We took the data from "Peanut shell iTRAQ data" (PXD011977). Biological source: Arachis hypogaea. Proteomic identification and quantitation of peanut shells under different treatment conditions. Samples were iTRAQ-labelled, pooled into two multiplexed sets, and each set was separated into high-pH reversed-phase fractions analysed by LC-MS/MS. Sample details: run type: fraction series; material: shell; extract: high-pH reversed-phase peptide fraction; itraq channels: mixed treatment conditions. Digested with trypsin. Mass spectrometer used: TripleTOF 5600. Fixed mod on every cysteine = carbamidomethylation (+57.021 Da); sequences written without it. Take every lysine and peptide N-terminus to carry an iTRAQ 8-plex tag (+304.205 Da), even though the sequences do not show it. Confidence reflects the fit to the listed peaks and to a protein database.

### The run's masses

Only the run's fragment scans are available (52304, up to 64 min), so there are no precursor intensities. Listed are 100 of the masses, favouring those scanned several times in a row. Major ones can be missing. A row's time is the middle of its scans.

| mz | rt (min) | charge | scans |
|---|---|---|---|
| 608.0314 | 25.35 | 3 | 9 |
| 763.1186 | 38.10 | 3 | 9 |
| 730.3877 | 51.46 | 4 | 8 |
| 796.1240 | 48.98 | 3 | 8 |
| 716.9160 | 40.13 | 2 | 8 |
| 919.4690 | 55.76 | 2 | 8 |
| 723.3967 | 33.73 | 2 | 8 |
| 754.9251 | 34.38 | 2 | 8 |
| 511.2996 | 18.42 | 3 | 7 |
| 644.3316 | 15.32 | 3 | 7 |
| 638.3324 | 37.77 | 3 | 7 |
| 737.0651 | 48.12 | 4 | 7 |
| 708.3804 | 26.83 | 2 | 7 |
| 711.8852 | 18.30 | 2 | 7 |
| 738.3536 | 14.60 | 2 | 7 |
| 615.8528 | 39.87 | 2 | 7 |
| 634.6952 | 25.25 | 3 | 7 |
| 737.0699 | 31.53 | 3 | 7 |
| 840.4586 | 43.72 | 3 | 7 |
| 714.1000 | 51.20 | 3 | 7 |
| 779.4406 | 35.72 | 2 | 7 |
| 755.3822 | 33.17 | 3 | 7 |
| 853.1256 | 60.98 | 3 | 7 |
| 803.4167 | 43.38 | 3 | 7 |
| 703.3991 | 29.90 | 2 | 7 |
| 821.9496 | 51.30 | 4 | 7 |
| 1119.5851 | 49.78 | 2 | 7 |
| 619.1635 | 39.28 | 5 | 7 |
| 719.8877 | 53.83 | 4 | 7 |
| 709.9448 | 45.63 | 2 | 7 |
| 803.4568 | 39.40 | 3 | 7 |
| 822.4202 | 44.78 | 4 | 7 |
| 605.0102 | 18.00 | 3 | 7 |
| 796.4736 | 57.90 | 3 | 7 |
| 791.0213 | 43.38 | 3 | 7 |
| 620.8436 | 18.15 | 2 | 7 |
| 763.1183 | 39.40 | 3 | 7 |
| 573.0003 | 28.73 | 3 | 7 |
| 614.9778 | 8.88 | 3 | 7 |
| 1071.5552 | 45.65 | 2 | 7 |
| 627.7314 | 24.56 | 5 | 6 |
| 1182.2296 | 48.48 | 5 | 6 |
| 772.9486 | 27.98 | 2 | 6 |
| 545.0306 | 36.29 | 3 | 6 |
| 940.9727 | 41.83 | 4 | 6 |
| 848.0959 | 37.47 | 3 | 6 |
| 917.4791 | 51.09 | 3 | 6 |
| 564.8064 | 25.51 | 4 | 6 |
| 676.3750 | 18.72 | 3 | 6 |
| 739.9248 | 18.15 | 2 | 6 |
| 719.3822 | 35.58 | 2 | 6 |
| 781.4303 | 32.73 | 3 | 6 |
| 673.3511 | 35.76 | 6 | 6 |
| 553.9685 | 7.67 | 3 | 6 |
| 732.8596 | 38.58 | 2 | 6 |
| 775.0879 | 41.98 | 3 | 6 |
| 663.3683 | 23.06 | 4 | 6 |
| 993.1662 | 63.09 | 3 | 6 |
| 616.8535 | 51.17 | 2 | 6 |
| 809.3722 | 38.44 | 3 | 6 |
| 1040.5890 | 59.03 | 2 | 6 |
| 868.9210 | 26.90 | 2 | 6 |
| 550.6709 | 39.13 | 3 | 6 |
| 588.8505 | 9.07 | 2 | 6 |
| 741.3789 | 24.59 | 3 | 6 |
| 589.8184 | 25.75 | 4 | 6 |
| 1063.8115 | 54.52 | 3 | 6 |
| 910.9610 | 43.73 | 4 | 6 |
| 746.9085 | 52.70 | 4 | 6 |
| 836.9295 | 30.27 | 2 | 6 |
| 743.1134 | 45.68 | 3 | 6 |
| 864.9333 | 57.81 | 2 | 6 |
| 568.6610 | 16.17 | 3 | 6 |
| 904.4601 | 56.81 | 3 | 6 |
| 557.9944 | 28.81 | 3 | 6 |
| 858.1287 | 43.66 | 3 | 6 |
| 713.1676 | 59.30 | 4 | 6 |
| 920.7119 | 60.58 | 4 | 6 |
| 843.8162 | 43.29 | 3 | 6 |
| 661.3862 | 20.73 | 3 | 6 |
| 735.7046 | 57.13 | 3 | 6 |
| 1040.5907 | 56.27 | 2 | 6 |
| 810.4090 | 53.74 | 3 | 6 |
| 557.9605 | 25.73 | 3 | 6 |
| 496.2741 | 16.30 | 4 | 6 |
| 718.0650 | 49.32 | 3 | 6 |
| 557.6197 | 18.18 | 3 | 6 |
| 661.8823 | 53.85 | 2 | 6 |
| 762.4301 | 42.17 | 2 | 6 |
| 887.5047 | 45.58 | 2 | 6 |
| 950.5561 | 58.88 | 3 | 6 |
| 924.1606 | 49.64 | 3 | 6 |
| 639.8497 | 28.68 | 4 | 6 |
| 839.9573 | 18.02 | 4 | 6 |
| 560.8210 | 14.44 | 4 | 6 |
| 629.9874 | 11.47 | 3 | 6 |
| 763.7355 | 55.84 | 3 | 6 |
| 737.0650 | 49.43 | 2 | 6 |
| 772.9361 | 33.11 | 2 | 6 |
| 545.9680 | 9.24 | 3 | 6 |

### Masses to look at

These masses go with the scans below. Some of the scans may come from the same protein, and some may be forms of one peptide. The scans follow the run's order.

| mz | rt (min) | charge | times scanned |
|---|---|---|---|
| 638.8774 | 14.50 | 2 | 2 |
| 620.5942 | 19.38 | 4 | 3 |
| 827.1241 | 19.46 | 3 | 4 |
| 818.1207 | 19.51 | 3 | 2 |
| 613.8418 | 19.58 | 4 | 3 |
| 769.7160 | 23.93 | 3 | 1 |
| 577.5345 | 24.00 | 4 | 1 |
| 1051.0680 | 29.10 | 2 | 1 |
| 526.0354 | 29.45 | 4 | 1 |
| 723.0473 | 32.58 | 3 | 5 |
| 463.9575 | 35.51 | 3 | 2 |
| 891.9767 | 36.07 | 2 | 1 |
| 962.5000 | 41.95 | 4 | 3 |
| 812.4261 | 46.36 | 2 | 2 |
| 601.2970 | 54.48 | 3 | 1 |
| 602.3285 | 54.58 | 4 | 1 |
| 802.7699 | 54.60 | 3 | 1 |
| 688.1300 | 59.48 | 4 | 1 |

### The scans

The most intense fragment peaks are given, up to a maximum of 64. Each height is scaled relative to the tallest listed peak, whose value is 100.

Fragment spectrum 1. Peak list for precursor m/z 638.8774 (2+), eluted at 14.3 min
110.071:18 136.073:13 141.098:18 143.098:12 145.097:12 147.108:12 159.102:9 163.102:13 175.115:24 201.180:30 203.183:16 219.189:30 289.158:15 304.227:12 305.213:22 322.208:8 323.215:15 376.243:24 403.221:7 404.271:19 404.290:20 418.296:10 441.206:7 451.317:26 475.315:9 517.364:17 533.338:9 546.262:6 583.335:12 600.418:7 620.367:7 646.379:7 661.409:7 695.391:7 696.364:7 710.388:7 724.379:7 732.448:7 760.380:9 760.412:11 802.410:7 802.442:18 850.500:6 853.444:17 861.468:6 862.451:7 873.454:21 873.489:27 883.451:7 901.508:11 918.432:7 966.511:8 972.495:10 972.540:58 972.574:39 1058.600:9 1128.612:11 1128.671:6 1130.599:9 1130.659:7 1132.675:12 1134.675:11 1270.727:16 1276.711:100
Peptide matches:
* LGSVPDLGGR with an M+2 precursor 70%
From: SRP54-type proteins GTP-binding domain-containing protein (Ahy_B02g058045, A0A445ADP7), if the peptide is right
Assignments:
mz,ion
175.115,y1
289.158,y3
418.296,b1
475.315,b2
661.409,b4
695.391,y7-H2O
696.364,y7-NH3
873.489,b6

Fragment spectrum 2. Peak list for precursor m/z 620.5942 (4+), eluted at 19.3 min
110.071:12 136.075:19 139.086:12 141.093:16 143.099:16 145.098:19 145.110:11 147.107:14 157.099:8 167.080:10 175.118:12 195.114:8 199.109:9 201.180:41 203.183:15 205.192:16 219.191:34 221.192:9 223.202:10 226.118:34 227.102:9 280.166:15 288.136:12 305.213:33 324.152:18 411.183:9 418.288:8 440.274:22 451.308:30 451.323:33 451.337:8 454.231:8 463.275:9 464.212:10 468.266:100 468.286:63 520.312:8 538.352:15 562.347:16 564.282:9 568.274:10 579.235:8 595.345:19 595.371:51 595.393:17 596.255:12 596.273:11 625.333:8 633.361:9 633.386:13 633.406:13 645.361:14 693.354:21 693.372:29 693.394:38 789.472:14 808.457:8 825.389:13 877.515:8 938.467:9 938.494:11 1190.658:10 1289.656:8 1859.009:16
Peptide matches:
* YPQPSLVTPPESANVGSK 90%
From: a variant or close relative of Glutathione S-transferase (Ahy_B09g099553, A0A444XU46)
Assignments:
mz,ion
136.075,immonium Y
305.213,intact tag
440.274,a1
451.323,y1
468.286,b1
538.352,y2
595.371,y3
645.361,y10^2
693.394,b3
1190.658,b8

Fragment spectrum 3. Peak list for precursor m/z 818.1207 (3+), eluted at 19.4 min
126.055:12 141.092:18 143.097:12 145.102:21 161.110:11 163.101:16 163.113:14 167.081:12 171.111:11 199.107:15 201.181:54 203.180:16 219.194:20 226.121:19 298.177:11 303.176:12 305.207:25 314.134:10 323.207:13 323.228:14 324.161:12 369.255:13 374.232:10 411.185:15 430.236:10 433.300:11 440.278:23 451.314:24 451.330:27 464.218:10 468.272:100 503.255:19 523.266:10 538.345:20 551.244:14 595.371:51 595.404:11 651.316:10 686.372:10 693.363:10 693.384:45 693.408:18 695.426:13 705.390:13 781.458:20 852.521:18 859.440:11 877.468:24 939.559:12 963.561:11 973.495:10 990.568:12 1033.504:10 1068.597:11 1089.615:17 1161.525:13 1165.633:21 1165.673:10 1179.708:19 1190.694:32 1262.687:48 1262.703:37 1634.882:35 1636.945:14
Peptide matches:
* YPQPSLVTPPESASVGSK 99%
From: Glutathione S-transferase (Ahy_B09g099553, A0A444XU46)
Assignments:
mz,ion
298.177,internal PSL
314.134,internal PES
411.185,internal PPES
440.278,a1
451.314,y1
468.272,b1
538.345,y2
595.371,y3
693.384,b3
781.458,y5
852.521,y6
877.468,b5
939.559,y7
990.568,b6
1068.597,y8
1089.615,b7
1165.633,y9
1190.694,b8
1262.687,y10

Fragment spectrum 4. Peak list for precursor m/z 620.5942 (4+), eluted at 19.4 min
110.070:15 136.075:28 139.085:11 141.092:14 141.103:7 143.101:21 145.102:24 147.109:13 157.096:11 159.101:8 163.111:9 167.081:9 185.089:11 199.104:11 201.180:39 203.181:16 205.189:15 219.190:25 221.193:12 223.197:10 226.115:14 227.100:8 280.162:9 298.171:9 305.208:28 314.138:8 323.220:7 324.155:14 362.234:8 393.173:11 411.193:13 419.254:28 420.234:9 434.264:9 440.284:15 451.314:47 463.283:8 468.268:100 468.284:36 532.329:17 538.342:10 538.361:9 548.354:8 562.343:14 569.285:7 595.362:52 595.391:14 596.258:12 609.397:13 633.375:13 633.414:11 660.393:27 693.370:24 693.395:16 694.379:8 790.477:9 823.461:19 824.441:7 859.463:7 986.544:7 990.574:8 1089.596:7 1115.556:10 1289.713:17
The same precursor as scan 2 and at about the same time. Recurring here: scan 2's b3, y1, y2 and y3.
Peptide matches:
* YPQPSLVTPPESANVGSK 90%
From: a variant or close relative of Glutathione S-transferase (Ahy_B09g099553, A0A444XU46)
Assignments:
mz,ion
136.075,immonium Y
280.162,internal PSL-H2O
298.171,internal PSL
305.208,intact tag
324.155,internal PPE
440.284,a1
451.314,y1
468.268,b1
538.342,y2
595.362,y3
596.258,internal PPESAN
693.395,b3
790.477,y5-H2O
859.463,b5-H2O
990.574,b6
1089.596,b7
1289.713,y10

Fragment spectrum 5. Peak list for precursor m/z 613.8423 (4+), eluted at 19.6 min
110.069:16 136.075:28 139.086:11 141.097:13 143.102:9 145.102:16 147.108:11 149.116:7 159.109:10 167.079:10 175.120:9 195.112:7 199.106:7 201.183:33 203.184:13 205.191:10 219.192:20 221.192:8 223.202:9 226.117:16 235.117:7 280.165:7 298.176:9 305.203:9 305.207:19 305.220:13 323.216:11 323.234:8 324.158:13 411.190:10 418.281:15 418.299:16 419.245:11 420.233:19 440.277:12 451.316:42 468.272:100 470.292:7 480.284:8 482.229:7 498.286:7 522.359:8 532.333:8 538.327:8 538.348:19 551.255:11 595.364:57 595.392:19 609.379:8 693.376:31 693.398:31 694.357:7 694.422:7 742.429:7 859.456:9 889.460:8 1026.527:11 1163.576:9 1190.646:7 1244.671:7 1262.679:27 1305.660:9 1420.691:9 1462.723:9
The same neutral mass as scan 3, in a different charge state and at about the same time. Shared peaks include that scan's b1, b3, y1, y2, y3 and y10.
Peptide matches:
* YPQPSLVTPPESASVGSK 90%
From: Glutathione S-transferase (Ahy_B09g099553, A0A444XU46)
Assignments:
mz,ion
136.075,immonium Y
280.165,internal PSL-H2O
298.176,internal PSL
440.277,a1
451.316,y1
468.272,b1
498.286,internal PSLVT
538.348,y2
595.364,y3
693.376,b3
859.456,b5-H2O
1190.646,b8
1244.671,y10-H2O
1262.679,y10

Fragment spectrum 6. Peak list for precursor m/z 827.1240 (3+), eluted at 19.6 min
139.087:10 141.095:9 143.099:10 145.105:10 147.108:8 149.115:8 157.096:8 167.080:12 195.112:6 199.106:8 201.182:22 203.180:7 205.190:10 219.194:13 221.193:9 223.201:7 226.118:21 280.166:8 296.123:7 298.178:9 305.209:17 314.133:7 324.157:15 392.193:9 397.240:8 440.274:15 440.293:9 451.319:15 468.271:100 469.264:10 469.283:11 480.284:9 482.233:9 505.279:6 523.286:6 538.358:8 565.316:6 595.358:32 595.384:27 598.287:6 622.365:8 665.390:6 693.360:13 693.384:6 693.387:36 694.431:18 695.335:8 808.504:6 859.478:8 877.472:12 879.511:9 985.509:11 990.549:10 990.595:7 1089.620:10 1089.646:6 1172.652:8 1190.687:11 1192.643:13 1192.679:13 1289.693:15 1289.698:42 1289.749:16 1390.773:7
The same neutral mass as scan 2, in a different charge state and at about the same time. Recurring here: that scan's b3, y1 and y2.
Peptide matches:
* YPQPSLVTPPESANVGSK 99%
From: a variant or close relative of Glutathione S-transferase (Ahy_B09g099553, A0A444XU46)
Assignments:
mz,ion
280.166,internal PSL-H2O
296.123,internal PES-H2O
298.178,internal PSL
305.209,intact tag
314.133,internal PES
324.157,internal PPE
440.274,a1
451.319,y1
468.271,b1
523.286,internal PQPSL
538.358,y2
665.390,a3
693.387,b3
694.431,y4
859.478,b5-H2O
877.472,b5
879.511,y6
990.549,b6
1089.620,b7
1172.652,b8-H2O
1190.687,b8
1192.643,y9
1289.698,y10
1390.773,y11

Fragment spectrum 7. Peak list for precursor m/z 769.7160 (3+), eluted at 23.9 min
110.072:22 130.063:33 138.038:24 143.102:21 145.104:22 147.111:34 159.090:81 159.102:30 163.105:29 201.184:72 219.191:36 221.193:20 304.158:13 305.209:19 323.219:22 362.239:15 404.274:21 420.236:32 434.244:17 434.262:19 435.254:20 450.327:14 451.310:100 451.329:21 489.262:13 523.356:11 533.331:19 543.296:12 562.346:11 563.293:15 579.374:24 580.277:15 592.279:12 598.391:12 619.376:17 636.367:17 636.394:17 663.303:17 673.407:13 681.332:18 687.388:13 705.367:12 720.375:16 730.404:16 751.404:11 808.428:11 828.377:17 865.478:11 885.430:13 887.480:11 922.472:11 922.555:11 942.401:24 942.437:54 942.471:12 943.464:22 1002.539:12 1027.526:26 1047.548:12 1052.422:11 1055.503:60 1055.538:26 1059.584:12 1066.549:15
Peptide matches:
* DCTFGGIWSGGGGN[+0.9840]GQK 95%
From: Apyrase (Ahy_B06g084339, A0A444YRM9)
Assignments:
mz,ion
159.090,immonium W
305.209,intact tag
420.236,b1
451.310,y1
562.346,y2-NH3
579.374,y2
580.277,b2
619.376,y3-NH3
636.394,y3
663.303,b3-H2O
808.428,y5
828.377,b4
865.478,y6
922.472,y7
942.437,b6
1055.503,b7
1066.549,y9

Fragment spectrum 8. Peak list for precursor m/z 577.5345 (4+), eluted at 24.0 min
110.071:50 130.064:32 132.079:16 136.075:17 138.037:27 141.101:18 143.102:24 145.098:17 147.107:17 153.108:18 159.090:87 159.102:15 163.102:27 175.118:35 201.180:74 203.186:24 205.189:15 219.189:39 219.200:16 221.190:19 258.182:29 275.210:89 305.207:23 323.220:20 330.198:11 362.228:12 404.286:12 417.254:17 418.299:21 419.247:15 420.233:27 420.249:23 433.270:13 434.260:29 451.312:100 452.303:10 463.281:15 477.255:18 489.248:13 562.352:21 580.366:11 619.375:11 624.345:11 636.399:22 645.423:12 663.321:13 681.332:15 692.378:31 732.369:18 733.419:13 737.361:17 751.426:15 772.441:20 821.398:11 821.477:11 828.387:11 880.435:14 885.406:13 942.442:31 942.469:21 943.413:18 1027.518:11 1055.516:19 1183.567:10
Same neutral mass as scan 7, at another charge and at about the same time. Recurring here: that scan's b4, b6, b7, y1 and y3.
Peptide matches:
* DCTFGGIWSGGGGN[+0.9840]GQK 95%
From: Apyrase (Ahy_B06g084339, A0A444YRM9)
Assignments:
mz,ion
159.090,immonium W
451.312,y1
562.352,y2-NH3
619.375,y3-NH3
636.399,y3
733.419,y4-H2O
751.426,y4
828.387,b4
885.406,b5
942.442,b6
1027.518,a7
1055.516,b7

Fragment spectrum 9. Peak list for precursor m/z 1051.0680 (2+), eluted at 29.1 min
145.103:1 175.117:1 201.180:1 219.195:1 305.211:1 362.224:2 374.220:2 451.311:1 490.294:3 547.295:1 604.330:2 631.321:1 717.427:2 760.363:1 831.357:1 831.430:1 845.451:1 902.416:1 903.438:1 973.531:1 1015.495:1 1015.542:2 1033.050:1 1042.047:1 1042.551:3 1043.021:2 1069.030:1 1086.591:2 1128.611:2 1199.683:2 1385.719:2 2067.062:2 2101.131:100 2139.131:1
Peptide matches:
* GQGGIQQLLAAEQEAQR 90%
From: V-type proton ATPase subunit G (Ahy_A02g005487, A0A445E6W3)
Assignments:
mz,ion
175.117,y1
305.211,intact tag
374.220,y3
490.294,b2
604.330,b4
631.321,y5
717.427,b5
760.363,y6
902.416,y8
973.531,b7
1042.047,precursor-H2O^2
1042.551,precursor-NH3^2
1128.611,y10
1199.683,b9
2101.131,precursor

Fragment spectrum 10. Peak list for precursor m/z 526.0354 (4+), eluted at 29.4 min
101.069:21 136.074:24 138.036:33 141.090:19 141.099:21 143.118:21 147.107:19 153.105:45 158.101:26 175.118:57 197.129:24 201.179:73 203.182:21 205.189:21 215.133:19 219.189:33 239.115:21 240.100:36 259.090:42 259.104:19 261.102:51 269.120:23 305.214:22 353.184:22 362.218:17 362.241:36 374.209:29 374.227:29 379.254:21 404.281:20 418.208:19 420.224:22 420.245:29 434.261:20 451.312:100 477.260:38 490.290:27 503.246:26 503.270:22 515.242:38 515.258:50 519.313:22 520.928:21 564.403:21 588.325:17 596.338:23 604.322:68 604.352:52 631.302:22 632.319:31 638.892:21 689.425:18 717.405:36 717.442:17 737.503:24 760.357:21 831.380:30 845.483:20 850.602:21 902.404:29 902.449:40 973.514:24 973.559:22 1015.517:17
Same neutral mass as scan 9, at another charge and at about the same time. Shared peaks include that scan's b2, y1 and y6.
Peptide matches:
* GQGGIQQLLAAEQEAQR 99%
From: V-type proton ATPase subunit G (Ahy_A02g005487, A0A445E6W3)
Assignments:
mz,ion
175.118,y1
305.214,intact tag
362.241,b1
374.209,y3
490.290,b2
519.313,a3
760.357,y6
831.380,y7
845.483,b6
902.449,y8
1015.517,y9

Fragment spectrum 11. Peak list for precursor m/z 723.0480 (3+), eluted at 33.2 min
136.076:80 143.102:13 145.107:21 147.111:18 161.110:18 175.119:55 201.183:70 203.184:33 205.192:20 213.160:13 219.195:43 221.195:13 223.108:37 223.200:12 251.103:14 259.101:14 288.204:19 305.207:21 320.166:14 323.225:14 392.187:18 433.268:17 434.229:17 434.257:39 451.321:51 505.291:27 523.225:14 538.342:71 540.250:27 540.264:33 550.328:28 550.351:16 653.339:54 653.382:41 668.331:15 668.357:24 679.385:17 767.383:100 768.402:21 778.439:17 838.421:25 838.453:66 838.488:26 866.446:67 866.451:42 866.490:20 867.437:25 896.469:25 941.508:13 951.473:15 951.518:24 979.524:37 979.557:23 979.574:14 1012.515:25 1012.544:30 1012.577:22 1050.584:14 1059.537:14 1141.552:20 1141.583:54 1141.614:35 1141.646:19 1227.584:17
Peptide matches: unknown
Seems to contain ions of: EAYVEYVLR, 2+, precursor 723.40. Ions: y1 175.119, y2 288.204, b2 505.291, b3 668.357, b5 896.469, y7 941.508, y8 1012.544, b6 1059.537

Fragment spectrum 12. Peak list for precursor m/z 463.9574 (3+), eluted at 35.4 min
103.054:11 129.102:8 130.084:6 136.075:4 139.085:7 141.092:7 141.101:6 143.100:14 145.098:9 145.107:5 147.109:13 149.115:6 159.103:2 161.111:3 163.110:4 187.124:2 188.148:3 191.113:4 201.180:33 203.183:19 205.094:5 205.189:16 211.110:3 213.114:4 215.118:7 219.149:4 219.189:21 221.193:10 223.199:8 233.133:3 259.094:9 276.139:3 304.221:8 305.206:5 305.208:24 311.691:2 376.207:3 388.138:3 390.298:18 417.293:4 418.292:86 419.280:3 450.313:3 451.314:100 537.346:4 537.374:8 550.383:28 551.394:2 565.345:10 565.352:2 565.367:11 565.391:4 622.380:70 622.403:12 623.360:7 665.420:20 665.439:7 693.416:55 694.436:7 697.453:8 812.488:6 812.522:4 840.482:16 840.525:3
Peptide matches:
* LFGAFVK 99%
From: Glutathione S-transferase (Ahy_B09g099553, A0A444XU46)
Assignments:
mz,ion
205.094,internal FG
305.208,intact tag
390.298,a1
418.292,b1
451.314,y1
550.383,y2
622.380,b3
665.420,a4
693.416,b4
697.453,y3
812.488,a5
840.482,b5

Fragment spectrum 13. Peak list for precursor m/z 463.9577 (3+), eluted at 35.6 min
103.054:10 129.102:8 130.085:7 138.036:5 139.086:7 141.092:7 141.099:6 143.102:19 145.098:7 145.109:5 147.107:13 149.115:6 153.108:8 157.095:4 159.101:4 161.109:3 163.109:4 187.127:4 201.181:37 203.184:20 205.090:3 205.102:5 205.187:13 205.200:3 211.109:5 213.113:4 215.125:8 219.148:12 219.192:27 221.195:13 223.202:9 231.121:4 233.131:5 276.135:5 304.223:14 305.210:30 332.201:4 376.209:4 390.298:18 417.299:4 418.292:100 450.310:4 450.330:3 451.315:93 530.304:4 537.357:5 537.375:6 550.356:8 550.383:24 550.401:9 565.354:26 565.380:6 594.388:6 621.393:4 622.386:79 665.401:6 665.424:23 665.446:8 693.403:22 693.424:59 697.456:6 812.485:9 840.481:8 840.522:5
Same precursor as scan 12 and at about the same time. Recurring here: scan 12's b1, b3, b4, b5, y1, y2 and y3.
Peptide matches:
* LFGAFVK 99%
From: Glutathione S-transferase (Ahy_B09g099553, A0A444XU46)
Assignments:
mz,ion
305.210,intact tag
390.298,a1
418.292,b1
451.315,y1
537.375,a2
550.383,y2
565.354,b2
594.388,a3
622.386,b3
665.424,a4
693.424,b4
697.456,y3
840.481,b5

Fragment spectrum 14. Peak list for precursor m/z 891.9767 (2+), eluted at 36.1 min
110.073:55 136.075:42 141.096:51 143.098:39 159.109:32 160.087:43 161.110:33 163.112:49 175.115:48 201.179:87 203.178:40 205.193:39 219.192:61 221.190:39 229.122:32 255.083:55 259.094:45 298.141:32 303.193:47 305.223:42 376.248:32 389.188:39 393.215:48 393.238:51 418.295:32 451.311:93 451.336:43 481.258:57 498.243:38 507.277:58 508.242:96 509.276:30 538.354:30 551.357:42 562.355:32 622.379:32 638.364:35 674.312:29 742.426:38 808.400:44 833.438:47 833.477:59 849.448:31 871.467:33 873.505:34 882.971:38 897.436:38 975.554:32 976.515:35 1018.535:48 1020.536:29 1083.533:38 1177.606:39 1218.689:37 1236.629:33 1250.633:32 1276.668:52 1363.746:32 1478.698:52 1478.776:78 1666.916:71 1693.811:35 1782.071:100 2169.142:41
Peptide matches:
* SDVSDIVESAISTR 90%
From: Dual specificity protein phosphatase (Ahy_A08g041179, A0A445C1U7)
Assignments:
mz,ion
507.277,b2
808.400,b5
882.971,precursor-H2O^2
975.554,y9
1020.536,b7
1177.606,y11
1236.629,b9
1276.668,y12

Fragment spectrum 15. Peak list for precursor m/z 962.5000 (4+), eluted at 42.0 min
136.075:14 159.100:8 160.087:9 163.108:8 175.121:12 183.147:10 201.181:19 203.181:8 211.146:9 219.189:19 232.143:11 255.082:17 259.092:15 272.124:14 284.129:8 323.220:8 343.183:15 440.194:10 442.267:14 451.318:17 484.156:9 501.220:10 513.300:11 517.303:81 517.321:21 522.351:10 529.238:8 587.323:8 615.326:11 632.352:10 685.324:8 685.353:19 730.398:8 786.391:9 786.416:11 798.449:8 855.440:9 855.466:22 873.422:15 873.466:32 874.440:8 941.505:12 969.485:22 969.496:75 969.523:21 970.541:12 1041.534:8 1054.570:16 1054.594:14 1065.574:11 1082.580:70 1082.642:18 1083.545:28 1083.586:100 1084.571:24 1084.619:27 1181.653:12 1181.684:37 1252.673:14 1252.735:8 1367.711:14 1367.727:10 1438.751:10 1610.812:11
Peptide matches: unidentified

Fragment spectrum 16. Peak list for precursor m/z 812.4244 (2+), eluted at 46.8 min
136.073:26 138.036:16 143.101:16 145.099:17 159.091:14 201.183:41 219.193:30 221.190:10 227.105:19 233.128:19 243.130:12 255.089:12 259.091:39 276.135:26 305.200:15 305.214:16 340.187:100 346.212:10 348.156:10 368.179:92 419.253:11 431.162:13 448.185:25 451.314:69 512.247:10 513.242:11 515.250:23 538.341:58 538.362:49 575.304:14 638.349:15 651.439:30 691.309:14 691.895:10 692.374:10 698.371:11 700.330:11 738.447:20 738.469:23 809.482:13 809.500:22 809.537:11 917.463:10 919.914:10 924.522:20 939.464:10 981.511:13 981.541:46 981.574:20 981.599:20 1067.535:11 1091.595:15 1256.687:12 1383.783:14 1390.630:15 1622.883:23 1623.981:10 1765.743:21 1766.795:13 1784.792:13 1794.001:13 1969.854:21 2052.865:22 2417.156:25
Peptide matches: none found

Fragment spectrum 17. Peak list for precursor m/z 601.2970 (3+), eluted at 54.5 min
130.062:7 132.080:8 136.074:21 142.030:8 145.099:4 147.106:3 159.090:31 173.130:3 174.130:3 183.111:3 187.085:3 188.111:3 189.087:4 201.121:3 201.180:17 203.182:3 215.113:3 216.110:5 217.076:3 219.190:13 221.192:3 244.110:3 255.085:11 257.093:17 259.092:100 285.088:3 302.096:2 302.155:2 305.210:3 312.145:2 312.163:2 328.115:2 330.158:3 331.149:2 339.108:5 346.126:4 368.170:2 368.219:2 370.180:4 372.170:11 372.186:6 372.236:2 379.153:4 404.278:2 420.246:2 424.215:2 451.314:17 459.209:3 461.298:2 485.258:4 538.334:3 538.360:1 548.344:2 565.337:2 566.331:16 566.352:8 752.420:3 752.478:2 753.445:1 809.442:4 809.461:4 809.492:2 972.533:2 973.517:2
Peptide matches: unassigned

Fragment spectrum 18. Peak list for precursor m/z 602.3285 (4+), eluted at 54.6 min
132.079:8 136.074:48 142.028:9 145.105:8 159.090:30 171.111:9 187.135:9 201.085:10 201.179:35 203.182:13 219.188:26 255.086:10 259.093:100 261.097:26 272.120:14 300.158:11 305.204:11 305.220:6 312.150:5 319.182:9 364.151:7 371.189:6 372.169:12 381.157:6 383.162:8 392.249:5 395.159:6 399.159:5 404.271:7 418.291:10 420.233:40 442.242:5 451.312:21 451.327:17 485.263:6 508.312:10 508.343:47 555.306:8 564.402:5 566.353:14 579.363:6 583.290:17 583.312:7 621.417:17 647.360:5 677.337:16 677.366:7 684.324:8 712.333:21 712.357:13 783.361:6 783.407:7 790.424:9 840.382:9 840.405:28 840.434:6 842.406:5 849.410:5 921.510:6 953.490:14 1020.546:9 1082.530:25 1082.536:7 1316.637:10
Peptide matches:
* DYEAGLEYAVAEAVLGK 99%
From: Chromo domain-containing protein (Ahy_A03g016228, A0A445E2M4)
Assignments:
mz,ion
136.074,immonium Y
300.158,internal GLE
364.151,internal YEA
392.249,a1
420.233,b1
451.312,y1
508.343,y2
555.306,a2
583.312,b2
621.417,y3
712.357,b3
840.405,b5
953.490,b6
1082.530,b7
1316.637,b9

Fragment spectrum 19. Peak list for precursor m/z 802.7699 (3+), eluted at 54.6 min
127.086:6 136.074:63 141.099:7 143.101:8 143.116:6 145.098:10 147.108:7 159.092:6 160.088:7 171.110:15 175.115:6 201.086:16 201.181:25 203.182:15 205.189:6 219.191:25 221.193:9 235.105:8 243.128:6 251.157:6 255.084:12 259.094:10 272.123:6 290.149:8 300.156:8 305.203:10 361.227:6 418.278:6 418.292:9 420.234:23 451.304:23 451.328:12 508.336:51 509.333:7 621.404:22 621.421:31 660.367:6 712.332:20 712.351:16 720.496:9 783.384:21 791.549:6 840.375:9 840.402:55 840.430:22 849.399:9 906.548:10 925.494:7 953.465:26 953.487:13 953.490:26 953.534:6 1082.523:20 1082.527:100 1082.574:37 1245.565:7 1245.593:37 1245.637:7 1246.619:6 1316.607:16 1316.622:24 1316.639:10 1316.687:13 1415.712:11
The same neutral mass as scan 18, in a different charge state and at about the same time. Recurring here: scan 18's b1, b3, b5, b6, b7, b9, y2 and y3.
Peptide matches:
* DYEAGLEYAVAEAVLGK 99%
From: Chromo domain-containing protein (Ahy_A03g016228, A0A445E2M4)
Assignments:
mz,ion
136.074,immonium Y
201.086,internal EA
235.105,internal YA
272.123,internal AEA
300.156,internal GLE
420.234,b1
508.336,y2
621.421,y3
712.351,b3
720.496,y4
783.384,b4
840.402,b5
925.494,a6
953.487,b6
1082.527,b7
1245.593,b8
1316.639,b9
1415.712,b10

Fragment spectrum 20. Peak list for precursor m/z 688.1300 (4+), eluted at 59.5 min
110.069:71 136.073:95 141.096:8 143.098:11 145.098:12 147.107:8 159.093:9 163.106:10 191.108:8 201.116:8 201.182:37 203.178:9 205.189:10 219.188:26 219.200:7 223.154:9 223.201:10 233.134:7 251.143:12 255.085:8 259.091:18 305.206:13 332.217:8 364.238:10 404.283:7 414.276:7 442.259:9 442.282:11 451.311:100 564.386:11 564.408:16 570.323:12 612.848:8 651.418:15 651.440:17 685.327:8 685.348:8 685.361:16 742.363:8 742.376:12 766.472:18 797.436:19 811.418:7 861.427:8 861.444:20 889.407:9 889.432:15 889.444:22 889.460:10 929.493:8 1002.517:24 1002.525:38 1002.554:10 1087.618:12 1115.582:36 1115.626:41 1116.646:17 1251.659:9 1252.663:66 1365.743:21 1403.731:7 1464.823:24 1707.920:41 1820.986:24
Peptide matches:
* HGADGFLLHLVENLYDSIK 99%
From: Amidase (Ahy_B09g096594, A0A444XLJ1)
Assignments:
mz,ion
110.069,immonium H
136.073,immonium Y
414.276,a1
451.311,y1
564.408,y2
570.323,b3
651.440,y3
685.361,b4
742.376,b5
766.472,y4
797.436,b12^2
861.444,a6
889.444,b6
1002.525,b7
1087.618,a8
1115.626,b8
1252.663,b9
1365.743,b10
1464.823,b11
1707.920,b13
1820.986,b14

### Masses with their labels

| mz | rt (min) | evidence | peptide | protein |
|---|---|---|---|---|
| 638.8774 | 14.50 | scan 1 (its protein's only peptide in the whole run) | LGSVPDLGGR with an M+2 precursor (uncertain) | SRP54-type proteins GTP-binding domain-containing protein (A0A445ADP7), if the peptide is right (rests on one peptide) |
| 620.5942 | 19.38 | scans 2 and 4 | YPQPSLVTPPESANVGSK | a variant or close relative of Glutathione S-transferase (A0A444XU46) |
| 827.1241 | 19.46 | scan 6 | YPQPSLVTPPESANVGSK | a variant or close relative of Glutathione S-transferase (A0A444XU46) |
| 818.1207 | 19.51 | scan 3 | YPQPSLVTPPESASVGSK | Glutathione S-transferase (A0A444XU46) |
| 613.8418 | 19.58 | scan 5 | YPQPSLVTPPESASVGSK | Glutathione S-transferase (A0A444XU46) |
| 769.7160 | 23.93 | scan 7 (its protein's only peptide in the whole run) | DCTFGGIWSGGGGN[+0.9840]GQK | Apyrase (A0A444YRM9) (rests on one peptide) |
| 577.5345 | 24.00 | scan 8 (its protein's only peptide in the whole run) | DCTFGGIWSGGGGN[+0.9840]GQK | Apyrase (A0A444YRM9) (rests on one peptide) |
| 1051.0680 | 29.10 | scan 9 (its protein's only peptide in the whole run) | GQGGIQQLLAAEQEAQR | V-type proton ATPase subunit G (A0A445E6W3) (rests on one peptide) |
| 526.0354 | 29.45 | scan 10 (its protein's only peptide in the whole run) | GQGGIQQLLAAEQEAQR | V-type proton ATPase subunit G (A0A445E6W3) (rests on one peptide) |
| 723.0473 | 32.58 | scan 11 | not assigned | - |
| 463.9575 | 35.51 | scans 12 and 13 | LFGAFVK | Glutathione S-transferase (A0A444XU46) |
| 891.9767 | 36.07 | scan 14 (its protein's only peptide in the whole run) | SDVSDIVESAISTR | Dual specificity protein phosphatase (A0A445C1U7) (rests on one peptide) |
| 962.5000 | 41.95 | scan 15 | not assigned | - |
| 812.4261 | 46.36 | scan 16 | not assigned | - |
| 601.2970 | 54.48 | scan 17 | not assigned | - |
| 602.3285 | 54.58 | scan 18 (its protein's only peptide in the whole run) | DYEAGLEYAVAEAVLGK | Chromo domain-containing protein (A0A445E2M4) (rests on one peptide) |
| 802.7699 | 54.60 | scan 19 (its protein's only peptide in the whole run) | DYEAGLEYAVAEAVLGK | Chromo domain-containing protein (A0A445E2M4) (rests on one peptide) |
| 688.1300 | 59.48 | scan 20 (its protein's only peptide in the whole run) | HGADGFLLHLVENLYDSIK | Amidase (A0A444XLJ1) (rests on one peptide) |

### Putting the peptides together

- Scans 2, 3, 4, 5, 6, 12 and 13: 3 peptides of Glutathione S-transferase (Ahy_B09g099553, A0A444XU46) or of its close relatives.